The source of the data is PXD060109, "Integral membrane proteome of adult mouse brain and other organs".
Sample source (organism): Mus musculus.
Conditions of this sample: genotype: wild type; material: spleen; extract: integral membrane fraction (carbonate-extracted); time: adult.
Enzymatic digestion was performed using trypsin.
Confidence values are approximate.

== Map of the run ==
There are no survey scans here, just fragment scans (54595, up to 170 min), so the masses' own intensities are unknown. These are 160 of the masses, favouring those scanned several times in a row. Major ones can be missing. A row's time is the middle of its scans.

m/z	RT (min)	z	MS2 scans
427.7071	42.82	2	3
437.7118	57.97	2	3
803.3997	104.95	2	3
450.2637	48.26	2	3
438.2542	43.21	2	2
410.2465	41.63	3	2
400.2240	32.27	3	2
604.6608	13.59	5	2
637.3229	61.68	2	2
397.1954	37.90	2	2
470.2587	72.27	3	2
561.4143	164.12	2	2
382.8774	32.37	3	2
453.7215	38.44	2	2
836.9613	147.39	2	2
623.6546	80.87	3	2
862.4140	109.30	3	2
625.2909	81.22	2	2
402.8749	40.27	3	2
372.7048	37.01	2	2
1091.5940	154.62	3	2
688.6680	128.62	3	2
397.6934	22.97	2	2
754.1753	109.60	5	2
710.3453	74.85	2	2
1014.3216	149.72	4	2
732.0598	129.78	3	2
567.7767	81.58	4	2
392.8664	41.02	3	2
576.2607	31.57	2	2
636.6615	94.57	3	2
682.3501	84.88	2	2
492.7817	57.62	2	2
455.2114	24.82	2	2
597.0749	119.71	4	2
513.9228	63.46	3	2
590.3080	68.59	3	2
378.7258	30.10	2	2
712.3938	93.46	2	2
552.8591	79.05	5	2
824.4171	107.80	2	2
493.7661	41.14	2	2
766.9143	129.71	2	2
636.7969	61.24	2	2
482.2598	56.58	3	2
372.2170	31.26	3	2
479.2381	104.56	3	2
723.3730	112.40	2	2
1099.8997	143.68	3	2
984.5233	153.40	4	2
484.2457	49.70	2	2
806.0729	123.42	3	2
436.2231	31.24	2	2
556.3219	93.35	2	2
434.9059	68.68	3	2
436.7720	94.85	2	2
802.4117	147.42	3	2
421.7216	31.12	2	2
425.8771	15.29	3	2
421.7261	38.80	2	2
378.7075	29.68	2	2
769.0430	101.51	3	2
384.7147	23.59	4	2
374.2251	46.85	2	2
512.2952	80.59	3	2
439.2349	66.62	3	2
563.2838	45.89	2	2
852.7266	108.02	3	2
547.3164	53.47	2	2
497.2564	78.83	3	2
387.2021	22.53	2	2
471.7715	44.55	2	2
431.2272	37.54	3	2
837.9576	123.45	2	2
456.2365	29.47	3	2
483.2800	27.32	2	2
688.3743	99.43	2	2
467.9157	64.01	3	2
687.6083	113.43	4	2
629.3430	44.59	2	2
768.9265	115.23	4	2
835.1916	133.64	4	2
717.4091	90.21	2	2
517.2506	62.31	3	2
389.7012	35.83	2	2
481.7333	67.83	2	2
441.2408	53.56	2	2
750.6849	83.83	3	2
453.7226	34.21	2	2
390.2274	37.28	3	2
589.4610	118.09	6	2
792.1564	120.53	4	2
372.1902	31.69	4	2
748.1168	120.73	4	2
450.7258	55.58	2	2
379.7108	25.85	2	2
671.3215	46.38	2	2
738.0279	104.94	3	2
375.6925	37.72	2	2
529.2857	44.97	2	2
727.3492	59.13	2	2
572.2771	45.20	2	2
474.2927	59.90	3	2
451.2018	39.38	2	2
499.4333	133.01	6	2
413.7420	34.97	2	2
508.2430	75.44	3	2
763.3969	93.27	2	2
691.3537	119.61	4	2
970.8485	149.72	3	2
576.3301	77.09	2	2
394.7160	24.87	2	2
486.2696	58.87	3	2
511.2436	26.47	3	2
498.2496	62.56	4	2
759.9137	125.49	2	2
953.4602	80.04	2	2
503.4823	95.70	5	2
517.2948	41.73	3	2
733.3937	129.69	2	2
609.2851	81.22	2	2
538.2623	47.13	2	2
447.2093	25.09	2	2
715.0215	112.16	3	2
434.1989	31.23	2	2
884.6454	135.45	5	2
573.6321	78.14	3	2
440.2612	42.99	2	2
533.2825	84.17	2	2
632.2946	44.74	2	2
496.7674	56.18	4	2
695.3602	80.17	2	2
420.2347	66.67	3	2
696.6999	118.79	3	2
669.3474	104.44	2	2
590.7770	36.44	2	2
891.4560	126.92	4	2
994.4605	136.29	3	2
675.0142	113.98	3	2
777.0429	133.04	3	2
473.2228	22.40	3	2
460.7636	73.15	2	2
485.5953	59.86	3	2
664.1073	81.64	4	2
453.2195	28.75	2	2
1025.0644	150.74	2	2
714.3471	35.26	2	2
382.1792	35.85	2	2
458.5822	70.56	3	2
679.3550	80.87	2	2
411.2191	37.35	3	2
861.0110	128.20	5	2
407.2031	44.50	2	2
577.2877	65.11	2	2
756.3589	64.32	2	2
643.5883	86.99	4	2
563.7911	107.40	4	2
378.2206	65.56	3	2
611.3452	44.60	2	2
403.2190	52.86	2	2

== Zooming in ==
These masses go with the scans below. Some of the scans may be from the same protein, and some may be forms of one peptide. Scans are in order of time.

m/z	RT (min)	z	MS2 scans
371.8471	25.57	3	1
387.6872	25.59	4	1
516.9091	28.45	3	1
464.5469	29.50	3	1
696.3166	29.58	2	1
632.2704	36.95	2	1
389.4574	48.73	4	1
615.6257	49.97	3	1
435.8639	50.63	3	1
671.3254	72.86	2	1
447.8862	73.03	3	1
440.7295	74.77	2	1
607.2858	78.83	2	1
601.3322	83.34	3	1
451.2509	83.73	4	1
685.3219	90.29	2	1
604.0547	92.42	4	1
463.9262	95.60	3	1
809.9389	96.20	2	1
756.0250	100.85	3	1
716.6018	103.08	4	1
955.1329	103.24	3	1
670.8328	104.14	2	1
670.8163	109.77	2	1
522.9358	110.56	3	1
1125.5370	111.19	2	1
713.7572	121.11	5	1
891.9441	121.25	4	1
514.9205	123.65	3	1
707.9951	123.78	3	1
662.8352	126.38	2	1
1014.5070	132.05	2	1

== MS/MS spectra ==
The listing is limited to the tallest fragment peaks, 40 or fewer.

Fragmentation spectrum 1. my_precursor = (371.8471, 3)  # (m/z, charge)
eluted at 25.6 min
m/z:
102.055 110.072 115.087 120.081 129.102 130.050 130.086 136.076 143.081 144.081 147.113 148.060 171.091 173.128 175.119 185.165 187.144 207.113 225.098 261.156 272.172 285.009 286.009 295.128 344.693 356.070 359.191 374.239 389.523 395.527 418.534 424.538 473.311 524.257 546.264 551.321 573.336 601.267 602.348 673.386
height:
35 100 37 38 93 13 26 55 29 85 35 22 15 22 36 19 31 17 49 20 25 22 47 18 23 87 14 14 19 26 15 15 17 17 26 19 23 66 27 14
Matches:
#1 DGSSGHSTLPR, probability 0.90
From: Tensin-2 (Tns2, Q8CGB6)
Fragment assignments: 110.072 [immonium H] | 175.119 [y1] | 272.172 [y2] | 573.336 [y5]

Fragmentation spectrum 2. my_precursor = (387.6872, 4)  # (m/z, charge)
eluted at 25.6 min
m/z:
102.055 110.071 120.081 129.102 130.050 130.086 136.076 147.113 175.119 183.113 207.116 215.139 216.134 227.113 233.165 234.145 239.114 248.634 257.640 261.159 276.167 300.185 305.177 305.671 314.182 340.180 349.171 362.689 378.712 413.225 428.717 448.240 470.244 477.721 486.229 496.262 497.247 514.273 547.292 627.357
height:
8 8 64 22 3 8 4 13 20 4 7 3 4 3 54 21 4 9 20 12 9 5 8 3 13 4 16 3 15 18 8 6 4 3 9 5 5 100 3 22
Matches:
#1 RKDNLNDDEVDSK, probability 0.99
From: Tyrosine-protein kinase Lyn (Lyn, P25911)
Fragment assignments: 102.055 [immonium E] | 129.102 [y1-H2O] | 130.086 [y1-NH3] | 147.113 [y1] | 216.134 [y2-H2O] | 234.145 [y2] | 248.634 [b4-H2O++] | 257.640 [b4++] | 305.177 [b5-H2O++] | 305.671 [b5-NH3++] | 314.182 [b5++] | 349.171 [y3] | 362.689 [b6-NH3++] | 428.717 [b7++] | 448.240 [y4] | 477.721 [b8-NH3++] | 486.229 [b8++] | 496.262 [b4-H2O] | 497.247 [b4-NH3] | 514.273 [b4] | 627.357 [b5]

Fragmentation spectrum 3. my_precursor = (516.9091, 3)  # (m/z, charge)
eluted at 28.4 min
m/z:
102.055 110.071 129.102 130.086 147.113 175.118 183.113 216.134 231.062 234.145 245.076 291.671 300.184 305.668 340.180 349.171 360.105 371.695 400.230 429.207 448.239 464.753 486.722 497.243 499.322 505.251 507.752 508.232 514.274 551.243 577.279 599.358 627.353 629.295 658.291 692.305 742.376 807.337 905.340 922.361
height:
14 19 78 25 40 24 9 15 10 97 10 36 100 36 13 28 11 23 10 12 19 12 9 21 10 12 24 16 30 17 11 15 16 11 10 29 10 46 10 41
Against scan 2, the neutral mass is about 0.99 Da heavier. Shared peaks include that scan's b4, b5, y1, y2, y3 and y4. Shifted by that mass, divided by the ion's charge: that scan's b7++ to 429.207, b8++ to 486.722.
Matches:
#1 RKDNLN[+0.9840]DDEVDSK, probability 0.99
From: Tyrosine-protein kinase Lyn (Lyn, P25911)
Fragment assignments: 102.055 [immonium E] | 129.102 [y1-H2O] | 130.086 [y1-NH3] | 147.113 [y1] | 216.134 [y2-H2O] | 231.062 [internal N[+0.9840]D] | 234.145 [y2] | 245.076 [internal DE] | 305.668 [b5-NH3++] | 349.171 [y3] | 360.105 [internal DDE] | 371.695 [b6++] | 400.230 [b3] | 429.207 [b7++] | 448.239 [y4] | 486.722 [b8++] | 497.243 [b4-NH3] | 514.274 [b4] | 551.243 [b9++] | 577.279 [y5] | 599.358 [a5] | 627.353 [b5] | 658.291 [b11++] | 692.305 [y6] | 742.376 [b6] | 807.337 [y7] | 905.340 [y8-NH3] | 922.361 [y8]

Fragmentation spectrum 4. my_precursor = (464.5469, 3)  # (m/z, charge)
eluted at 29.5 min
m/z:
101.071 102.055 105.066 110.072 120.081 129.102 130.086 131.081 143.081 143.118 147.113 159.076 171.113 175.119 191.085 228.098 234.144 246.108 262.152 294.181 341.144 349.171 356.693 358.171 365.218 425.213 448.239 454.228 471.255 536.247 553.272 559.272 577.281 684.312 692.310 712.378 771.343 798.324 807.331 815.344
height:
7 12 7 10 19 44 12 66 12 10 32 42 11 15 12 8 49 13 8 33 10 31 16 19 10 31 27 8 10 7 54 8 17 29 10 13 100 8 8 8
Compared with scan 2, the neutral mass is about 156.10 Da lighter. The peaks in common include scan 2's y1, y2, y3 and y4. Moved by the same mass: scan 2's b4 to 358.171 (b3 here), b5 to 471.255 (b4 here).
Matches:
#1 KDNLNDDEVDSK, probability 0.99
From: Tyrosine-protein kinase Lyn (Lyn, P25911)
Fragment assignments: 102.055 [immonium E] | 129.102 [y1-H2O] | 130.086 [y1-NH3] | 147.113 [y1] | 234.144 [y2] | 341.144 [b3-NH3] | 349.171 [y3] | 358.171 [b3] | 448.239 [y4] | 454.228 [b4-NH3] | 471.255 [b4] | 559.272 [y5-H2O] | 577.281 [y5] | 692.310 [y6] | 798.324 [b7-NH3] | 807.331 [y7] | 815.344 [b7]
Another precursor seems to contribute: SASMQYSR (2+), giving 159.076 [b2] | 175.119 [y1] | 246.108 [b3] | 262.152 [y2] | 425.213 [y3] | 553.272 [y4] | 684.312 [y5] | 771.343 [y6]

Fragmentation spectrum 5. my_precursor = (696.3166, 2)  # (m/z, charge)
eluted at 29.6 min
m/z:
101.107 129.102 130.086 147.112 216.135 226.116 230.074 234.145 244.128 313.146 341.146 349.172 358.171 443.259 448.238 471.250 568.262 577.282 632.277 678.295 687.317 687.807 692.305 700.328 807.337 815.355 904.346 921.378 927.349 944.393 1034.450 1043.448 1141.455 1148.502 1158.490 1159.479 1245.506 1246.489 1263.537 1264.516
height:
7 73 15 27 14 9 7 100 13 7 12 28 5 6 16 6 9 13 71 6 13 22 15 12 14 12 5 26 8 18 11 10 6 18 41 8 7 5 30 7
The same neutral mass as scan 4, at another charge and at about the same time. Shared peaks include that scan's b7, y1, y2, y3, y4, y5, y6 and y7.
Matches:
#1 KDNLNDDEVDSK, probability 0.99
From: Tyrosine-protein kinase Lyn (Lyn, P25911)
Fragment assignments: 101.107 [a1] | 129.102 [y1-H2O] | 130.086 [y1-NH3] | 147.112 [y1] | 216.135 [a2] | 226.116 [b2-H2O] | 230.074 [internal DN] | 234.145 [y2] | 244.128 [b2] | 341.146 [b3-NH3] | 349.172 [y3] | 358.171 [b3] | 443.259 [a4] | 448.238 [y4] | 471.250 [b4] | 568.262 [b5-NH3] | 577.282 [y5] | 632.277 [y11++] | 687.317 [precursor-H2O++] | 687.807 [precursor-NH3++] | 692.305 [y6] | 700.328 [b6] | 807.337 [y7] | 815.355 [b7] | 904.346 [y8-NH3] | 921.378 [y8] | 944.393 [b8] | 1034.450 [y9] | 1043.448 [b9] | 1141.455 [b10-NH3] | 1148.502 [y10] | 1158.490 [b10] | 1245.506 [b11] | 1246.489 [y11-NH3] | 1263.537 [y11]

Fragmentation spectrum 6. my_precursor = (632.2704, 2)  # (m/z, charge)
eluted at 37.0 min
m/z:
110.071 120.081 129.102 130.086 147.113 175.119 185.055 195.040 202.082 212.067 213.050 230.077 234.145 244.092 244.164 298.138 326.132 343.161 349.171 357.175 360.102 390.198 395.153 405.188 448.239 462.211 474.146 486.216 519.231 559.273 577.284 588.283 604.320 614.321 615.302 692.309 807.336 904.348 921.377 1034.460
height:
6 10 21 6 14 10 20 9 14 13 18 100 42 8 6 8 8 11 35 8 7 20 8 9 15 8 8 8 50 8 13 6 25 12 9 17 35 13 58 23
Against scan 5, the neutral mass is about 128.09 Da lighter. Shared peaks include scan 5's y2, y3, y4, y5, y6, y7, y8 and y9. Moved by the same mass: that scan's b3 to 230.077 (b2 here), b4 to 343.161 (b3 here).
Matches:
#1 DNLNDDEVDSK, probability 0.99
From: Tyrosine-protein kinase Lyn (Lyn, P25911)
Fragment assignments: 129.102 [y1-H2O] | 130.086 [y1-NH3] | 147.113 [y1] | 202.082 [a2] | 212.067 [b2-H2O] | 213.050 [b2-NH3] | 230.077 [b2] | 234.145 [y2] | 326.132 [b3-NH3] | 343.161 [b3] | 349.171 [y3] | 360.102 [internal DDE] | 448.239 [y4] | 474.146 [internal NDDE] | 559.273 [y5-H2O] | 577.284 [y5] | 692.309 [y6] | 807.336 [y7] | 904.348 [y8-NH3] | 921.377 [y8] | 1034.460 [y9]

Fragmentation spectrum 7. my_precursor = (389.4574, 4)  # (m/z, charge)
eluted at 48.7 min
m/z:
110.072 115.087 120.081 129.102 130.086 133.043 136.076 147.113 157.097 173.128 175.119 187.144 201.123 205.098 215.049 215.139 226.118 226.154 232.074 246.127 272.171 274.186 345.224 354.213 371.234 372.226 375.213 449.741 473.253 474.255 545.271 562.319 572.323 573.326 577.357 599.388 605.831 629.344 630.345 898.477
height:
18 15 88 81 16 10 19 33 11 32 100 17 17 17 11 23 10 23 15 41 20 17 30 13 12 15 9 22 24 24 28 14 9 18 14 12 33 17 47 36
Matches:
#1 AC[+57.0215]ISPKPQKPWDK, probability 0.99
From: Tyrosine-protein kinase Lyn (Lyn, P25911)
Fragment assignments: 129.102 [y1-H2O] | 130.086 [y1-NH3] | 133.043 [immonium C(cam)] | 147.113 [y1] | 232.074 [b2] | 354.213 [internal KPQ] | 375.213 [y9+++] | 449.741 [y7++] | 545.271 [y4] | 562.319 [y9++] | 605.831 [y10++] | 898.477 [y7]

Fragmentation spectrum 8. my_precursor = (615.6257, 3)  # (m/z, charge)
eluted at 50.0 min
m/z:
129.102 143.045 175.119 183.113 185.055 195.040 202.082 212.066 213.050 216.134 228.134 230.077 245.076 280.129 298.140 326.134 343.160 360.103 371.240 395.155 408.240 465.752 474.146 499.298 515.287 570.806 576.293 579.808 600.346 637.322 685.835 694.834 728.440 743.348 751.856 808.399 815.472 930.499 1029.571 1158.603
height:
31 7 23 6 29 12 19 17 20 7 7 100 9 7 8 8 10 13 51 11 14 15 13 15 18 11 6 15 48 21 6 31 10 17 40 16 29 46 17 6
Compared with scan 6, the neutral mass is about 581.33 Da heavier. The peaks in common include that scan's b2 and b3. Shifted by that mass: scan 6's y1 to 728.440 (y6 here), y2 to 815.472 (y7 here), y3 to 930.499 (y8 here), y4 to 1029.571 (y9 here), y5 to 1158.603 (y10 here).
Matches:
#1 DNLNDDEVDSKTQPVR, probability 0.99
From: Tyrosine-protein kinase Lyn (Lyn, P25911)
Fragment assignments: 175.119 [y1] | 202.082 [a2] | 212.066 [b2-H2O] | 213.050 [b2-NH3] | 216.134 [internal SK] | 228.134 [internal NL] | 230.077 [b2] | 245.076 [internal DE] | 326.134 [b3-NH3] | 343.160 [b3] | 360.103 [internal DDE] | 371.240 [y3] | 408.240 [y7++] | 465.752 [y8++] | 474.146 [internal NDDE] | 499.298 [y4] | 515.287 [y9++] | 570.806 [y10-H2O++] | 579.808 [y10++] | 600.346 [y5] | 637.322 [y11++] | 685.835 [y12-H2O++] | 694.834 [y12++] | 728.440 [y6] | 743.348 [y13-NH3++] | 751.856 [y13++] | 808.399 [y14++] | 815.472 [y7] | 930.499 [y8] | 1029.571 [y9] | 1158.603 [y10]

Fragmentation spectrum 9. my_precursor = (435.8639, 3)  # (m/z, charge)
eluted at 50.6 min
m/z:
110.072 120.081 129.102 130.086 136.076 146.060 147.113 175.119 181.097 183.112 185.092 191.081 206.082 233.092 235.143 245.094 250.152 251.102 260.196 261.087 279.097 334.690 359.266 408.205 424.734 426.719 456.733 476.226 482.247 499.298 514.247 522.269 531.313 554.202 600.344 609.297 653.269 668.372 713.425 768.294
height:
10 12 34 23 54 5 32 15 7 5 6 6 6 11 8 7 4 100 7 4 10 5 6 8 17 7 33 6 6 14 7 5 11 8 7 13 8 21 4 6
Matches:
#1 DYDPM[+15.9949]HGDVIK, probability 0.99
From: Tyrosine-protein kinase Lyn (Lyn, P25911)
Fragment assignments: 110.072 [immonium H] | 129.102 [y1-H2O] | 130.086 [y1-NH3] | 136.076 [immonium Y] | 147.113 [y1] | 245.094 [internal PM[+15.9949]] | 251.102 [a2] | 260.196 [y2] | 261.087 [b2-H2O] | 279.097 [b2] | 334.690 [y6++] | 359.266 [y3] | 408.205 [y7++] | 424.734 [y8-CH4SO++] | 456.733 [y8++] | 482.247 [y9-CH4SO++] | 514.247 [y9++] | 531.313 [y5] | 554.202 [internal PM[+15.9949]HGD] | 653.269 [internal PM[+15.9949]HGDV] | 668.372 [y6] | 768.294 [b7-CH4SO]

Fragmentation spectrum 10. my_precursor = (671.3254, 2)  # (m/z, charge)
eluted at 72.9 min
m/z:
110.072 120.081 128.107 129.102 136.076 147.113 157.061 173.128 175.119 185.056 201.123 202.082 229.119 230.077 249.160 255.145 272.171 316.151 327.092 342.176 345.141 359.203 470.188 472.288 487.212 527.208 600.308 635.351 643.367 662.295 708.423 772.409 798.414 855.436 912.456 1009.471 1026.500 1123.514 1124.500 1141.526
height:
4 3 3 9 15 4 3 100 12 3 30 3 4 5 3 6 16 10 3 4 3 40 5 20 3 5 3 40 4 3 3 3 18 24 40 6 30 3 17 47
Matches:
#1 SLDNGGYYISPR, probability 0.99
From: Tyrosine-protein kinase Lyn (Lyn, P25911) (or a close relative)
Fragment assignments: 136.076 [immonium Y] | 173.128 [a2] | 175.119 [y1] | 201.123 [b2] | 202.082 [internal DN-CO] | 229.119 [internal LD] | 230.077 [internal DN] | 255.145 [y2-NH3] | 272.171 [y2] | 316.151 [b3] | 342.176 [y3-NH3] | 359.203 [y3] | 470.188 [b5-NH3] | 472.288 [y4] | 487.212 [b5] | 527.208 [b6-NH3] | 635.351 [y5] | 798.414 [y6] | 855.436 [y7] | 912.456 [y8] | 1009.471 [y9-NH3] | 1026.500 [y9] | 1123.514 [y10-H2O] | 1124.500 [y10-NH3] | 1141.526 [y10]

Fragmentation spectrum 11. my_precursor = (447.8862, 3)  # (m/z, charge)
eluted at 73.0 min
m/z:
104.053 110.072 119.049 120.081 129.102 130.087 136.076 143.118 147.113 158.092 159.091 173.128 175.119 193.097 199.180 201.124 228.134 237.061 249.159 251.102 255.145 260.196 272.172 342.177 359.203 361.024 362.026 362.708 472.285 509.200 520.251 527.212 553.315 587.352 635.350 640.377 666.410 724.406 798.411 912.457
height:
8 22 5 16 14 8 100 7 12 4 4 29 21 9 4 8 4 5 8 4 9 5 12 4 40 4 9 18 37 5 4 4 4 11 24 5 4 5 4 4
The same neutral mass as scan 10, in a different charge state and at about the same time. Shared peaks include that scan's b2, y1, y2, y3, y4, y5, y6 and y8.
Matches:
#1 SLDNGGYYISPR, probability 0.99
From: Tyrosine-protein kinase Lyn (Lyn, P25911) (or a close relative)
Fragment assignments: 136.076 [immonium Y] | 158.092 [y1-NH3] | 173.128 [a2] | 175.119 [y1] | 201.124 [b2] | 228.134 [y4-NH3++] | 255.145 [y2-NH3] | 272.172 [y2] | 342.177 [y3-NH3] | 359.203 [y3] | 472.285 [y4] | 527.212 [b6-NH3] | 635.350 [y5] | 798.411 [y6] | 912.457 [y8]

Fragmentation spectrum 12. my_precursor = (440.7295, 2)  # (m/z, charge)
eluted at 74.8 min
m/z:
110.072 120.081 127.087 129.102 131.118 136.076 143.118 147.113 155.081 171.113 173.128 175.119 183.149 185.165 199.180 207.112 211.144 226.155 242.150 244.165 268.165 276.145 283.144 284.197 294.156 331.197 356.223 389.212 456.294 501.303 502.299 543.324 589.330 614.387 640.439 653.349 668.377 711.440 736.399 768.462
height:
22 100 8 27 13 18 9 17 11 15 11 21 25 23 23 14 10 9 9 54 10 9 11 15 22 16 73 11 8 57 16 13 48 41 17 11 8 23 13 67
Matches:
#1 GSFSLS[+27.9949]VR, probability 0.75
From: Tyrosine-protein kinase Lyn (Lyn, P25911) (or a close relative), if the peptide is right
Fragment assignments: 120.081 [immonium F] | 175.119 [y1] | 389.212 [y3] | 502.299 [y4] | 589.330 [y5] | 736.399 [y6]

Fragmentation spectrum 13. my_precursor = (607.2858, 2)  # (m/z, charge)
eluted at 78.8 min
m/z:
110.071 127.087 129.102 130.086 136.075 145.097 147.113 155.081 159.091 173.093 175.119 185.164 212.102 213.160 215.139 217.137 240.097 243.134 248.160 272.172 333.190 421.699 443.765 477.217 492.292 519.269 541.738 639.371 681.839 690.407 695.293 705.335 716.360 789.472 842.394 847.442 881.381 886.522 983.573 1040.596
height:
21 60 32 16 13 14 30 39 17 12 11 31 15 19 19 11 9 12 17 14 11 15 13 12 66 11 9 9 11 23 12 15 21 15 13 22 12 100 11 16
Matches:
#1 LEEHGEWWK, probability 0.99
From: Tyrosine-protein kinase Lyn (Lyn, P25911)
Fragment assignments: 110.071 [immonium H] | 129.102 [y1-H2O] | 130.086 [y1-NH3] | 147.113 [y1] | 159.091 [immonium W] | 215.139 [a2] | 243.134 [b2] | 333.190 [y2] | 421.699 [y6++] | 477.217 [y7-H2O++] | 519.269 [y3] | 541.738 [y8-H2O++] | 695.293 [b6] | 705.335 [y5] | 842.394 [y6] | 881.381 [b7]

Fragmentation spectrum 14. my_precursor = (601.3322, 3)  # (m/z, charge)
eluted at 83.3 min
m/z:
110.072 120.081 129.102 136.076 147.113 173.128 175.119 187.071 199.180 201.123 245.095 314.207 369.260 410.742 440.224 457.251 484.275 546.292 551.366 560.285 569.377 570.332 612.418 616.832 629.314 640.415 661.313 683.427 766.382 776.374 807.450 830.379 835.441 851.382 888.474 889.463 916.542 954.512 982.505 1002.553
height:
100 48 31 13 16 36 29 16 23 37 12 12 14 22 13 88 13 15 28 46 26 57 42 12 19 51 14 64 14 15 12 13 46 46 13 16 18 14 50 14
Matches:
#1 QQRPVPEFHLLPGQR, probability 0.90
From: Tyrosine-protein kinase Lyn (Lyn, P25911)
Fragment assignments: 110.072 [immonium H] | 120.081 [immonium F] | 175.119 [y1] | 410.742 [y7++] | 440.224 [y4-NH3] | 457.251 [y4] | 484.275 [y8++] | 560.285 [b9++] | 570.332 [y5] | 616.832 [b10++] | 683.427 [y6] | 807.450 [a7] | 835.441 [b7] | 954.512 [a8] | 982.505 [b8]

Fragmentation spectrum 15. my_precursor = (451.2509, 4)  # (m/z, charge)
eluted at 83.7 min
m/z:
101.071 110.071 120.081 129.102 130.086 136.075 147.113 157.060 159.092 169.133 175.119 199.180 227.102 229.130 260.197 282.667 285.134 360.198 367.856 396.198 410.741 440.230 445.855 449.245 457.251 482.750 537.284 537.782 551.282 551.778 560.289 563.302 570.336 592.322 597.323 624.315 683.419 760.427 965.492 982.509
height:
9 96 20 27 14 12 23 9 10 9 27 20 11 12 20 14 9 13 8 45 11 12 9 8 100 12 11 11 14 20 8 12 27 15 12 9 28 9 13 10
The same neutral mass as scan 14, at another charge and at about the same time. Shared peaks include scan 14's b8, b9++, y1, y4, y5, y6 and y7++.
Matches:
#1 QQRPVPEFHLLPGQR, probability 0.99
From: Tyrosine-protein kinase Lyn (Lyn, P25911)
Fragment assignments: 101.071 [a1] | 110.071 [immonium H] | 120.081 [immonium F] | 175.119 [y1] | 227.102 [internal PE] | 229.130 [y4++] | 285.134 [internal FH] | 360.198 [y3] | 396.198 [b3-NH3] | 410.741 [y7++] | 440.230 [y4-NH3] | 449.245 [b11+++] | 457.251 [y4] | 482.750 [b8-H2O++] | 551.282 [b9-H2O++] | 551.778 [b9-NH3++] | 560.289 [b9++] | 570.336 [y5] | 592.322 [b5-NH3] | 597.323 [y10++] | 624.315 [internal PEFHL] | 683.419 [y6] | 965.492 [b8-NH3] | 982.509 [b8]

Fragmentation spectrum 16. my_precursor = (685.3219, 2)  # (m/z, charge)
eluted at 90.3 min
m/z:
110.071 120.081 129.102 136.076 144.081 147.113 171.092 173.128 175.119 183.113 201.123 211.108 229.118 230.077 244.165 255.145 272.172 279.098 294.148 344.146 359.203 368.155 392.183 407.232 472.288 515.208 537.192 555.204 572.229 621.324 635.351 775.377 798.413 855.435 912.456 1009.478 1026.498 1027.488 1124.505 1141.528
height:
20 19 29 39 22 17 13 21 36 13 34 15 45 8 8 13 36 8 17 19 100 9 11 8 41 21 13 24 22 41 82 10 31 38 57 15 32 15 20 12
Against scan 11, this peptide measures about 27.99 Da heavier. Recurring here: that scan's y1, y2, y3, y4, y5, y6 and y8. Moved by the same mass: scan 11's b2 to 229.118.
Matches:
#1 [+27.9949]-SLDNGGYYISPR, probability 0.85
From: Tyrosine-protein kinase Lyn (Lyn, P25911) (or a close relative)
Fragment assignments: 136.076 [immonium Y] | 175.119 [y1] | 201.123 [a2] | 211.108 [b2-H2O] | 229.118 [b2] | 230.077 [internal DN] | 255.145 [y2-NH3] | 272.172 [y2] | 344.146 [b3] | 359.203 [y3] | 472.288 [y4] | 515.208 [b5] | 555.204 [b6-NH3] | 572.229 [b6] | 635.351 [y5] | 798.413 [y6] | 855.435 [y7] | 912.456 [y8] | 1009.478 [y9-NH3] | 1026.498 [y9] | 1124.505 [y10-NH3] | 1141.528 [y10]

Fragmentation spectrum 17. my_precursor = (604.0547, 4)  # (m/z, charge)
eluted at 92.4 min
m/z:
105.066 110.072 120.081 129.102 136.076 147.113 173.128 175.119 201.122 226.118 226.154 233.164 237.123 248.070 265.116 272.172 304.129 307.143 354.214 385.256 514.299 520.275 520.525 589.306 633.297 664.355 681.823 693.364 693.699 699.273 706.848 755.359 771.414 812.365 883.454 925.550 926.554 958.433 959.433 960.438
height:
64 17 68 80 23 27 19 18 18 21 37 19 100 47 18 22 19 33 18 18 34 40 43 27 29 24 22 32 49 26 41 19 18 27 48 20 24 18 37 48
Matches:
#1 AC[+47.9847]ISPKPQKPWDKDAWEIPR, probability 0.35
From: Tyrosine-protein kinase Lyn (Lyn, P25911), if the peptide is right
Fragment assignments: 175.119 [y1] | 272.172 [y2] | 354.214 [internal KPQ] | 385.256 [y3] | 514.299 [y4] | 520.275 [y17++++] | 520.525 [y17++++ isotope] | 589.306 [y14+++] | 664.355 [y16+++] | 693.364 [y17+++] | 693.699 [y17+++ isotope] | 706.848 [y11++] | 771.414 [y6] | 883.454 [y14++]

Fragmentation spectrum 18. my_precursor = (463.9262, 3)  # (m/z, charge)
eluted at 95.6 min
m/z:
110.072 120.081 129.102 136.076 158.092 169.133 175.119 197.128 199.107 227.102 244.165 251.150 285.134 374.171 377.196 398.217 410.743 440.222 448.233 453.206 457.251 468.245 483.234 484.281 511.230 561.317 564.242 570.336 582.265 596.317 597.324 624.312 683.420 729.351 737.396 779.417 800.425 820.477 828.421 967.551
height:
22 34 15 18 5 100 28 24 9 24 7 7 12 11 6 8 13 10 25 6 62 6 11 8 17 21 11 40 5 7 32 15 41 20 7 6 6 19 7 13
Compared with scan 15, this peptide measures about 412.22 Da lighter. The peaks in common include that scan's y1, y4, y5, y6, y7++ and y10++.
Matches:
#1 PVPEFHLLPGQR, probability 0.99
From: Tyrosine-protein kinase Lyn (Lyn, P25911)
Fragment assignments: 110.072 [immonium H] | 120.081 [immonium F] | 158.092 [y1-NH3] | 169.133 [a2] | 175.119 [y1] | 197.128 [b2] | 199.107 [internal PE-CO] | 227.102 [internal PE] | 251.150 [internal HL] | 285.134 [internal FH] | 374.171 [internal PEF] | 398.217 [internal FHL] | 410.743 [y7++] | 440.222 [y4-NH3] | 457.251 [y4] | 484.281 [y8++] | 511.230 [internal PEFH] | 570.336 [y5] | 597.324 [y10++] | 624.312 [internal PEFHL] | 683.420 [y6] | 737.396 [internal PEFHLL] | 820.477 [y7] | 967.551 [y8]

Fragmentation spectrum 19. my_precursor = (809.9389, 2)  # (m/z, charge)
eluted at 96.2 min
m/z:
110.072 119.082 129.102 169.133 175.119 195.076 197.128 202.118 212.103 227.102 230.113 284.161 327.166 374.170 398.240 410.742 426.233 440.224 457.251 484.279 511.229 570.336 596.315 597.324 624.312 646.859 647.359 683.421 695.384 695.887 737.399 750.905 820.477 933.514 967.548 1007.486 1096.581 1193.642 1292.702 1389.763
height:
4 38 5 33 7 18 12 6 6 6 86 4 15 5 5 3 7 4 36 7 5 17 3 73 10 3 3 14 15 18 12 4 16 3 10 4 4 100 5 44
Compared with scan 18, the neutral mass is about 229.11 Da heavier. Shared peaks include scan 18's y4, y5, y6, y7, y7++, y8, y8++ and y10++. Shifted by that mass: that scan's b2 to 426.233 (b4 here).
Matches:
#1 TQPVPEFHLLPGQR, probability 0.99
From: a variant or close relative of Tyrosine-protein kinase Lyn (Lyn, P25911)
Fragment assignments: 110.072 [immonium H] | 169.133 [internal PV-CO] | 175.119 [y1] | 197.128 [internal PV] | 202.118 [a2] | 212.103 [b2-H2O] | 227.102 [internal PE] | 230.113 [b2] | 327.166 [b3] | 374.170 [internal PEF] | 398.240 [a4] | 410.742 [y7++] | 426.233 [b4] | 440.224 [y4-NH3] | 457.251 [y4] | 484.279 [y8++] | 511.229 [internal PEFH] | 570.336 [y5] | 597.324 [y10++] | 624.312 [internal PEFHL] | 646.859 [y11++] | 647.359 [y11++ isotope] | 683.421 [y6] | 695.384 [y12++] | 695.887 [y12++ isotope] | 737.399 [internal PEFHLL] | 750.905 [y13-NH3++] | 820.477 [y7] | 967.548 [y8] | 1096.581 [y9] | 1193.642 [y10] | 1292.702 [y11] | 1389.763 [y12]

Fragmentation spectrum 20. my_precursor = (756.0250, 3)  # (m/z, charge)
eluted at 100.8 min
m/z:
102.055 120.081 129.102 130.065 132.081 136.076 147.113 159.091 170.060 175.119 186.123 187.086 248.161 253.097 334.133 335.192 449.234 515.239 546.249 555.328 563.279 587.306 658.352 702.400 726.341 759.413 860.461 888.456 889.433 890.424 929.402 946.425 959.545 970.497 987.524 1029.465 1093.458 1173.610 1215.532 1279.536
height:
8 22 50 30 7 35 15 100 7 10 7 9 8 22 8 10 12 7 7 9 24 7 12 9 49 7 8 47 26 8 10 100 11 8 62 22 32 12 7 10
Matches:
#1 KLGAGQFGEVWM[+15.9949]GYYNNSTK, probability 0.99
From: Tyrosine-protein kinase Lyn (Lyn, P25911)
Fragment assignments: 102.055 [immonium E] | 120.081 [immonium F] | 129.102 [y1-H2O] | 136.076 [immonium Y] | 147.113 [y1] | 159.091 [immonium W] | 248.161 [y2] | 335.192 [y3] | 449.234 [y4] | 546.249 [y5-NH3] | 555.328 [b6] | 563.279 [y5] | 587.306 [b11++] | 726.341 [y6] | 759.413 [b8] | 860.461 [a9] | 888.456 [b9] | 929.402 [y8-NH3] | 946.425 [y8] | 970.497 [b10-NH3] | 987.524 [b10] | 1029.465 [y9-CH4SO] | 1093.458 [y9] | 1173.610 [b11] | 1279.536 [y10]

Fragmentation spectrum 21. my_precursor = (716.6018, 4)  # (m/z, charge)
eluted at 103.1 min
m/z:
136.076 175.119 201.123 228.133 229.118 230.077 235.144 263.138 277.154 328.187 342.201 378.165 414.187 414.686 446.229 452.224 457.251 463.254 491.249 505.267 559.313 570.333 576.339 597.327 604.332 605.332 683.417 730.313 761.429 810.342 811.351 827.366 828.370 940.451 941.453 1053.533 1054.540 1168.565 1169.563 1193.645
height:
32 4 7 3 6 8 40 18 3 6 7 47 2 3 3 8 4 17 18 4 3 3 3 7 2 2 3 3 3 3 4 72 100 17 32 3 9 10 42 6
Compared with scan 19, this peptide measures about 1244.51 Da heavier. The peaks in common include scan 19's y1, y4, y5, y6, y10 and y10++.
Matches:
#1 DNLNDDEVDSKTQPVPEFHLLPGQR, probability 0.90
From: a variant or close relative of Tyrosine-protein kinase Lyn (Lyn, P25911)
Fragment assignments: 175.119 [y1] | 230.077 [b2] | 277.154 [y5-NH3++] | 457.251 [y4] | 570.333 [y5] | 597.327 [y10++] | 683.417 [y6] | 827.366 [b15-NH3++] | 1193.645 [y10]
Another precursor seems to contribute: YVDILPYDYNR (2+), giving 263.138 [b2] | 378.165 [b3] | 452.224 [y3] | 491.249 [b4] | 604.332 [b5] | 730.313 [y5] | 940.451 [y7] | 1053.533 [y8] | 1168.565 [y9]

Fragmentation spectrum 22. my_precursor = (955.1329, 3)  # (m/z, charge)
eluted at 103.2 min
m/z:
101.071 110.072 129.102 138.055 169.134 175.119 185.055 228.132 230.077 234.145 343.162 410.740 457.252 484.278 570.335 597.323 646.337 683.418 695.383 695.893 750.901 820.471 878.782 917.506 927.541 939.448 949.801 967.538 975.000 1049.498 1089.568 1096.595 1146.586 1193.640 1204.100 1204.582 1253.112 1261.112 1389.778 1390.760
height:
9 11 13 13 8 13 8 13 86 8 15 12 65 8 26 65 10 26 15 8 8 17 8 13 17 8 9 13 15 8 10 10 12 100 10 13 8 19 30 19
Same neutral mass as scan 21, at another charge and at about the same time. Recurring here: scan 21's b2, y1, y4, y5, y6, y10 and y10++.
Matches:
#1 DNLNDDEVDSKTQPVPEFHLLPGQR, probability 0.99
From: a variant or close relative of Tyrosine-protein kinase Lyn (Lyn, P25911)
Fragment assignments: 101.071 [immonium Q] | 110.072 [immonium H] | 175.119 [y1] | 228.132 [internal NL] | 230.077 [b2] | 343.162 [b3] | 410.740 [y7++] | 457.252 [y4] | 484.278 [y8++] | 570.335 [y5] | 597.323 [y10++] | 683.418 [y6] | 695.383 [y12++] | 750.901 [y13-NH3++] | 820.471 [y7] | 917.506 [y16++] | 967.538 [y8] | 975.000 [y17++] | 1096.595 [y9] | 1146.586 [y20++] | 1193.640 [y10] | 1204.100 [y21++] | 1261.112 [y22++] | 1389.778 [y12]

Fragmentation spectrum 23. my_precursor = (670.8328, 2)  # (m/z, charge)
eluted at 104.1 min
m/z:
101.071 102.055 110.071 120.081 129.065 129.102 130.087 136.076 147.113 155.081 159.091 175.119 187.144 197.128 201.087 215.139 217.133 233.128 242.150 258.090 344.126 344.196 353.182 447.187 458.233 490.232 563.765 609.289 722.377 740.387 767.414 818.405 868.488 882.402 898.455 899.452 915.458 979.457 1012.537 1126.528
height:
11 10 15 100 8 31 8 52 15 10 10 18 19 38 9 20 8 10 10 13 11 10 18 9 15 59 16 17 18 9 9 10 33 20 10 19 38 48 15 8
Matches:
#1 ITFPC[+57.0215]ISDM[+15.9949]IK, probability 0.99
From: Tyrosine-protein kinase Lyn (Lyn, P25911)
Fragment assignments: 120.081 [immonium F] | 129.102 [y1-H2O] | 130.087 [y1-NH3] | 147.113 [y1] | 187.144 [a2] | 197.128 [b2-H2O] | 215.139 [b2] | 258.090 [internal PC[+57.0215]] | 344.196 [b3-H2O] | 353.182 [y6-NH3++] | 458.233 [y8-CH4SO++] | 490.232 [y8++] | 563.765 [y9++] | 609.289 [y5] | 722.377 [y6] | 818.405 [y7-CH4SO] | 882.402 [y7] | 915.458 [y8-CH4SO] | 979.457 [y8] | 1126.528 [y9]

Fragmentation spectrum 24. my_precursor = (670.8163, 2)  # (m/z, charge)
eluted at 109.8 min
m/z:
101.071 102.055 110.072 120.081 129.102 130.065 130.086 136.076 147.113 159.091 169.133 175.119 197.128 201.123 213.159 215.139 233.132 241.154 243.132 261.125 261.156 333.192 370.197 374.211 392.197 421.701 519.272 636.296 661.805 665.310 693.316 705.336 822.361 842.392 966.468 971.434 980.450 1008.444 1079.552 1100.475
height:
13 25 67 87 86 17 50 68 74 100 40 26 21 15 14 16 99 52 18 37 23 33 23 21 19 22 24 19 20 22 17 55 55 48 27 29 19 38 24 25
Relative to scan 13, this peptide measures about 127.06 Da heavier. The peaks in common include scan 13's y1, y2, y3, y5, y6 and y6++. Shifted by that mass: that scan's b2 to 370.197 (b3 here), b6 to 822.361 (b7 here), b7 to 1008.444 (b8 here).
Matches:
#1 [+27.9949]-VLEEHGEWWK, probability 0.85
From: Tyrosine-protein kinase Lyn (Lyn, P25911)
Fragment assignments: 102.055 [immonium E] | 110.072 [immonium H] | 129.102 [y1-H2O] | 130.086 [y1-NH3] | 147.113 [y1] | 159.091 [immonium W] | 213.159 [a2] | 215.139 [internal LE-CO] | 241.154 [b2] | 243.132 [internal LE] | 333.192 [y2] | 370.197 [b3] | 421.701 [y6++] | 519.272 [y3] | 636.296 [b5] | 661.805 [precursor-H2O++] | 693.316 [b6] | 705.336 [y5] | 822.361 [b7] | 842.392 [y6] | 971.434 [y7] | 980.450 [a8] | 1008.444 [b8] | 1100.475 [y8]

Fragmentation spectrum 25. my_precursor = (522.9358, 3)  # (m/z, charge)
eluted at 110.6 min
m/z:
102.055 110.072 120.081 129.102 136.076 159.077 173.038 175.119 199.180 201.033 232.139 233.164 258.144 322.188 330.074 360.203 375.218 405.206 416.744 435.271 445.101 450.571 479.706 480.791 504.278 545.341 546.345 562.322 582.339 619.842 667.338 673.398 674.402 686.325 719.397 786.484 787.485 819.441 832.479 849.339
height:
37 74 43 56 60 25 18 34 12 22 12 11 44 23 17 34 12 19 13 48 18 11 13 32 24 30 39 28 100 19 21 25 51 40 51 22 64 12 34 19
Matches:
#1 RWDLDLTYVTER, probability 0.90
From: Tensin-2 (Tns2, Q8CGB6)
Fragment assignments: 102.055 [immonium E] | 136.076 [immonium Y] | 175.119 [y1] | 405.206 [y3] | 504.278 [y4] | 667.338 [y5] | 686.325 [b5]

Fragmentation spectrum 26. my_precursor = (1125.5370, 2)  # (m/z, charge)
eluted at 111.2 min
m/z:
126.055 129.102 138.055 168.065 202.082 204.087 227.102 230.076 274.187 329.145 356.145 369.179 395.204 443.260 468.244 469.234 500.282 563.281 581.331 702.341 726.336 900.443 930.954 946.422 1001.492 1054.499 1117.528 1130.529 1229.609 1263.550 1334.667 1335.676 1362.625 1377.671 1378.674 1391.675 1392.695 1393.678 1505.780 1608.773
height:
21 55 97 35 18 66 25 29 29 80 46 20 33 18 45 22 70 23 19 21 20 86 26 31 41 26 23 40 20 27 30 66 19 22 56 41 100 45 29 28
Relative to scan 20, this peptide measures about 15.99 Da lighter. The peaks in common include that scan's y5, y6 and y8. Shifted by that mass: scan 20's y10 to 1263.550.
Matches:
#1 KLGAGQFGEVWMGYYNNSTK, probability 0.90
From: Tyrosine-protein kinase Lyn (Lyn, P25911)
Fragment assignments: 129.102 [y1-H2O] | 563.281 [y5] | 726.336 [y6] | 946.422 [y8] | 1263.550 [y10] | 1362.625 [y11]

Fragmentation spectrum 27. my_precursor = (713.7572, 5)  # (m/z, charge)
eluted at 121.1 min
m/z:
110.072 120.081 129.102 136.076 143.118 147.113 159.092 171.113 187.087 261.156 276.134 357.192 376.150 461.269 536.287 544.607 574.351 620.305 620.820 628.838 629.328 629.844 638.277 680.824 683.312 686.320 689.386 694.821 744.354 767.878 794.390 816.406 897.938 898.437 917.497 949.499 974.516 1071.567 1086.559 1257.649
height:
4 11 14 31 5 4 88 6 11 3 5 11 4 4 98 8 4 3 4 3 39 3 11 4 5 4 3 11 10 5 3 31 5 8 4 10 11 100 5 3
Matches:
#1 FQTKDPEEQGDIVVALYPYDGIHPDDLSFKK, probability 0.90
From: Tyrosine-protein kinase Lyn (Lyn, P25911)
Fragment assignments: 110.072 [immonium H] | 120.081 [immonium F] | 129.102 [y1-H2O] | 136.076 [immonium Y] | 147.113 [y1] | 276.134 [b2] | 376.150 [internal PYD] | 544.607 [y14+++] | 620.305 [b5] | 628.838 [y11++] | 638.277 [b11++] | 683.312 [internal PYDGIH] | 694.821 [b12++] | 744.354 [b13++] | 767.878 [y13++] | 816.406 [y14++] | 897.938 [y15++] | 898.437 [y15++ isotope] | 949.499 [y8] | 1086.559 [y9]
Another precursor seems to contribute: GLWPGVEDLSLNK (2+), giving 171.113 [b2] | 261.156 [y2] | 357.192 [b3] | 461.269 [y4] | 689.386 [y6] | 917.497 [y8] | 974.516 [y9] | 1071.567 [y10] | 1257.649 [y11]

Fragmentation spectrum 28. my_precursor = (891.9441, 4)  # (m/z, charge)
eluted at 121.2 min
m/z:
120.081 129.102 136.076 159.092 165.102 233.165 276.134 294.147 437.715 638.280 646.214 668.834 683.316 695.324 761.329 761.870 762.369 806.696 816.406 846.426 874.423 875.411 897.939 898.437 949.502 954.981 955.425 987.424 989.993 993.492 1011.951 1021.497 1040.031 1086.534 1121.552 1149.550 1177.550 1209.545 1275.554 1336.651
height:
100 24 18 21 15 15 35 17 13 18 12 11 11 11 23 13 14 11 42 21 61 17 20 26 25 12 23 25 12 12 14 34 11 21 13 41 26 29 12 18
The same neutral mass as scan 27, in a different charge state and at about the same time. The peaks in common include that scan's b2, b11++, y8, y14++ and y15++.
Matches:
#1 FQTKDPEEQGDIVVALYPYDGIHPDDLSFKK, probability 0.60
From: Tyrosine-protein kinase Lyn (Lyn, P25911), if the peptide is right
Fragment assignments: 120.081 [immonium F] | 129.102 [y1-H2O] | 136.076 [immonium Y] | 276.134 [b2] | 638.280 [b11++] | 683.316 [internal PYDGIH] | 816.406 [y14++] | 897.939 [y15++] | 898.437 [y15++ isotope] | 949.502 [y8] | 989.993 [y17++] | 1275.554 [b11]
Another precursor seems to contribute: FRC[+57.0215]PEALFQPSFLGM[+15.9949]ESC[+57.0215]GIHETTFNSIM[+15.9949]K (4+), giving 294.147 [y2] | 874.423 [b7] | 1021.497 [b8] | 1149.550 [b9] | 1336.651 [y11]

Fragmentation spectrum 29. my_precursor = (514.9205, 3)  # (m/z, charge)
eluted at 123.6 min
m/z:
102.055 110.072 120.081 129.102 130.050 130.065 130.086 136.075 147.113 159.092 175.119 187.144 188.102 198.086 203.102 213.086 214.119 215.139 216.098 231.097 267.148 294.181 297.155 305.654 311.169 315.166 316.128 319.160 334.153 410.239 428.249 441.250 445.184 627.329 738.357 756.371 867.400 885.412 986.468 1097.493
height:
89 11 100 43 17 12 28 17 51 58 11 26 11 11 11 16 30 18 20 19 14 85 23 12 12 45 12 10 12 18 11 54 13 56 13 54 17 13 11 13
Matches:
#1 VNTLETEEWFFK, probability 0.99
From: Tyrosine-protein kinase Lyn (Lyn, P25911)
Fragment assignments: 102.055 [immonium E] | 120.081 [immonium F] | 129.102 [y1-H2O] | 130.086 [y1-NH3] | 147.113 [y1] | 159.092 [immonium W] | 187.144 [internal TL-CO] | 188.102 [internal NT-CO] | 198.086 [internal NT-H2O] | 203.102 [internal ET-CO] | 213.086 [internal ET-H2O] | 214.119 [b2] | 215.139 [internal TL] | 216.098 [internal NT] | 231.097 [internal ET] | 294.181 [y2] | 297.155 [b3-H2O] | 305.654 [y4-NH3++] | 315.166 [b3] | 316.128 [internal EW] | 334.153 [internal WF] | 410.239 [b4-H2O] | 428.249 [b4] | 441.250 [y3] | 627.329 [y4] | 738.357 [y5-H2O] | 756.371 [y5] | 867.400 [y6-H2O] | 885.412 [y6] | 986.468 [y7] | 1097.493 [y8-H2O]

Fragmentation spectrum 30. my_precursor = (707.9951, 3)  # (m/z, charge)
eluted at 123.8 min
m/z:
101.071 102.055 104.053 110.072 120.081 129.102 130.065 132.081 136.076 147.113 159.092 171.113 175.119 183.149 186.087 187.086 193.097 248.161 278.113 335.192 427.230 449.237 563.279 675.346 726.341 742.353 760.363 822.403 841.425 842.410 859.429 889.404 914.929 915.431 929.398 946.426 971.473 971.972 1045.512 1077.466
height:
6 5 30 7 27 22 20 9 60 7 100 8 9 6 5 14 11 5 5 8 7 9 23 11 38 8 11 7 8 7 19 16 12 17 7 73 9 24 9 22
Relative to scan 26, this peptide measures about 128.10 Da lighter. Recurring here: that scan's y5, y6 and y8.
Matches:
#1 LGAGQFGEVWMGYYNNSTK, probability 0.99
From: Tyrosine-protein kinase Lyn (Lyn, P25911)
Fragment assignments: 101.071 [immonium Q] | 102.055 [immonium E] | 104.053 [immonium M] | 120.081 [immonium F] | 129.102 [y1-H2O] | 136.076 [immonium Y] | 147.113 [y1] | 171.113 [b2] | 186.087 [internal GQ] | 248.161 [y2] | 278.113 [internal YN] | 335.192 [y3] | 427.230 [b5] | 449.237 [y4] | 563.279 [y5] | 726.341 [y6] | 742.353 [b8-H2O] | 760.363 [b8] | 841.425 [b9-H2O] | 842.410 [b9-NH3] | 859.429 [b9] | 889.404 [y7] | 929.398 [y8-NH3] | 946.426 [y8] | 1045.512 [b10] | 1077.466 [y9]

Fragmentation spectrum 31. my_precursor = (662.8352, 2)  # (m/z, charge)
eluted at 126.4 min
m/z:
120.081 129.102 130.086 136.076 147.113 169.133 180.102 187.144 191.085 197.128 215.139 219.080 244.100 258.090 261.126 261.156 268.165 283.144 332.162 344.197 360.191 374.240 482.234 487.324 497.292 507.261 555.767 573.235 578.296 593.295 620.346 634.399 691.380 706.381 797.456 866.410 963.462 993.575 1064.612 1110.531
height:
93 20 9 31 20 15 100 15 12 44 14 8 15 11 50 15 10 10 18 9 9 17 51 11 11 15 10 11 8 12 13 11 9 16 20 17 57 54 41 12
Compared with scan 23, the neutral mass is about 16.00 Da lighter. Recurring here: scan 23's b2 and y1. Moved by the same mass, divided by the ion's charge: scan 23's y5 to 593.295, y6 to 706.381, y7 to 866.410, y8 to 963.462, y8++ to 482.234.
Matches:
#1 ITFPC[+57.0215]ISDMIK, probability 0.99
From: Tyrosine-protein kinase Lyn (Lyn, P25911)
Fragment assignments: 120.081 [immonium F] | 129.102 [y1-H2O] | 130.086 [y1-NH3] | 147.113 [y1] | 187.144 [a2] | 197.128 [b2-H2O] | 215.139 [b2] | 258.090 [internal PC[+57.0215]] | 344.197 [b3-H2O] | 482.234 [y8++] | 555.767 [y9++] | 573.235 [internal PC[+57.0215]ISD] | 593.295 [y5] | 706.381 [y6] | 866.410 [y7] | 963.462 [y8] | 1110.531 [y9]
Another precursor seems to contribute: IM[+15.9949]APVYFILGGK (2+), giving 261.126 [b2] | 261.156 [y3] | 332.162 [b3] | 374.240 [y4] | 487.324 [y5] | 797.456 [y7] | 993.575 [y9] | 1064.612 [y10]

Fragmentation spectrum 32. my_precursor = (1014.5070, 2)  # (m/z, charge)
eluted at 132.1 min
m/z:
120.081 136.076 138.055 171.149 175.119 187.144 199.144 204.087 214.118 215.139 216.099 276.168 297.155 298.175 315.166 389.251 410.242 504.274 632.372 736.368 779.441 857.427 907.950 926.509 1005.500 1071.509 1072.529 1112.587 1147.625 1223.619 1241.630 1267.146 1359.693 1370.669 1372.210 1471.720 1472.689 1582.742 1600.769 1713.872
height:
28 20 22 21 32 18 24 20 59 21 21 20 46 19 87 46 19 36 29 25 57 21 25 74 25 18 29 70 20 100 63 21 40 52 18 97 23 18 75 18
Compared with scan 29, the neutral mass is about 485.26 Da heavier. The peaks in common include scan 29's b2 and b3. Shifted by that mass: scan 29's y1 to 632.372 (y5 here), y2 to 779.441 (y6 here), y3 to 926.509 (y7 here), y4 to 1112.587 (y8 here), y5 to 1241.630 (y9 here).
Matches:
#1 VNTLETEEWFFKDITR, probability 0.99
From: Tyrosine-protein kinase Lyn (Lyn, P25911)
Fragment assignments: 120.081 [immonium F] | 175.119 [y1] | 187.144 [internal TL-CO] | 214.118 [b2] | 215.139 [internal TL] | 216.099 [internal NT] | 276.168 [y2] | 297.155 [b3-H2O] | 315.166 [b3] | 389.251 [y3] | 410.242 [b4-H2O] | 504.274 [y4] | 632.372 [y5] | 736.368 [y11++] | 779.441 [y6] | 857.427 [y13++] | 907.950 [y14++] | 926.509 [y7] | 1005.500 [precursor-H2O++] | 1112.587 [y8] | 1223.619 [y9-H2O] | 1241.630 [y9] | 1370.669 [y10] | 1471.720 [y11] | 1582.742 [y12-H2O] | 1600.769 [y12]

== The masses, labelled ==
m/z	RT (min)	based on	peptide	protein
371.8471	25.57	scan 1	DGSSGHSTLPR	Tns2
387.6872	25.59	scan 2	RKDNLNDDEVDSK	Lyn
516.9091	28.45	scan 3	RKDNLN[+0.9840]DDEVDSK	Lyn
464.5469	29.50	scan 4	KDNLNDDEVDSK	Lyn
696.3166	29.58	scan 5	KDNLNDDEVDSK	Lyn
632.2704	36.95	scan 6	DNLNDDEVDSK	Lyn
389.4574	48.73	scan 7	AC[+57.0215]ISPKPQKPWDK	Lyn
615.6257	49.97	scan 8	DNLNDDEVDSKTQPVR	Lyn
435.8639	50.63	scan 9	DYDPM[+15.9949]HGDVIK	Lyn
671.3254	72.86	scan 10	SLDNGGYYISPR	Lyn (or a close relative)
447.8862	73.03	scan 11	SLDNGGYYISPR	Lyn (or a close relative)
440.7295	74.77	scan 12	GSFSLS[+27.9949]VR (uncertain)	Lyn (or a close relative), if the peptide is right
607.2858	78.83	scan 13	LEEHGEWWK	Lyn
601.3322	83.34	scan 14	QQRPVPEFHLLPGQR	Lyn
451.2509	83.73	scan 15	QQRPVPEFHLLPGQR	Lyn
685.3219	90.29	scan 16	[+27.9949]-SLDNGGYYISPR	Lyn (or a close relative)
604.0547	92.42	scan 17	AC[+47.9847]ISPKPQKPWDKDAWEIPR (only a guess)	Lyn, if the peptide is right
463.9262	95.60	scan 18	PVPEFHLLPGQR	Lyn
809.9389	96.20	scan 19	TQPVPEFHLLPGQR	a variant or close relative of Lyn
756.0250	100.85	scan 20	KLGAGQFGEVWM[+15.9949]GYYNNSTK	Lyn
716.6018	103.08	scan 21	DNLNDDEVDSKTQPVPEFHLLPGQR	a variant or close relative of Lyn
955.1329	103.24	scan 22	DNLNDDEVDSKTQPVPEFHLLPGQR	a variant or close relative of Lyn
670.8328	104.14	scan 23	ITFPC[+57.0215]ISDM[+15.9949]IK	Lyn
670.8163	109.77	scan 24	[+27.9949]-VLEEHGEWWK	Lyn
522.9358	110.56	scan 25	RWDLDLTYVTER	Tns2
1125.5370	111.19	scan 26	KLGAGQFGEVWMGYYNNSTK	Lyn
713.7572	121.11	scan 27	FQTKDPEEQGDIVVALYPYDGIHPDDLSFKK	Lyn
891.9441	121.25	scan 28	FQTKDPEEQGDIVVALYPYDGIHPDDLSFKK (uncertain)	Lyn, if the peptide is right
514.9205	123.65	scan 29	VNTLETEEWFFK	Lyn
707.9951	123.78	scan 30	LGAGQFGEVWMGYYNNSTK	Lyn
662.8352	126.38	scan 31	ITFPC[+57.0215]ISDMIK	Lyn
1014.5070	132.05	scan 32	VNTLETEEWFFKDITR	Lyn

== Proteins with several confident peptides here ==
- Scans 1 and 25: 2 peptides of Tensin-2 (Tns2, Q8CGB6). These scans cover residues 128-139 and 881-891 of its 1400 residues.
- Scans 2, 3, 4, 5, 6, 7, 8, 9, 10, 11, 13, 14, 15, 16, 18, 19, 20, 21, 22, 23, 24, 26, 27, 29, 30, 31 and 32: 19 peptides of Tyrosine-protein kinase Lyn (Lyn, P25911) or of its close relatives. Scans 12, 17 and 28 may belong here too.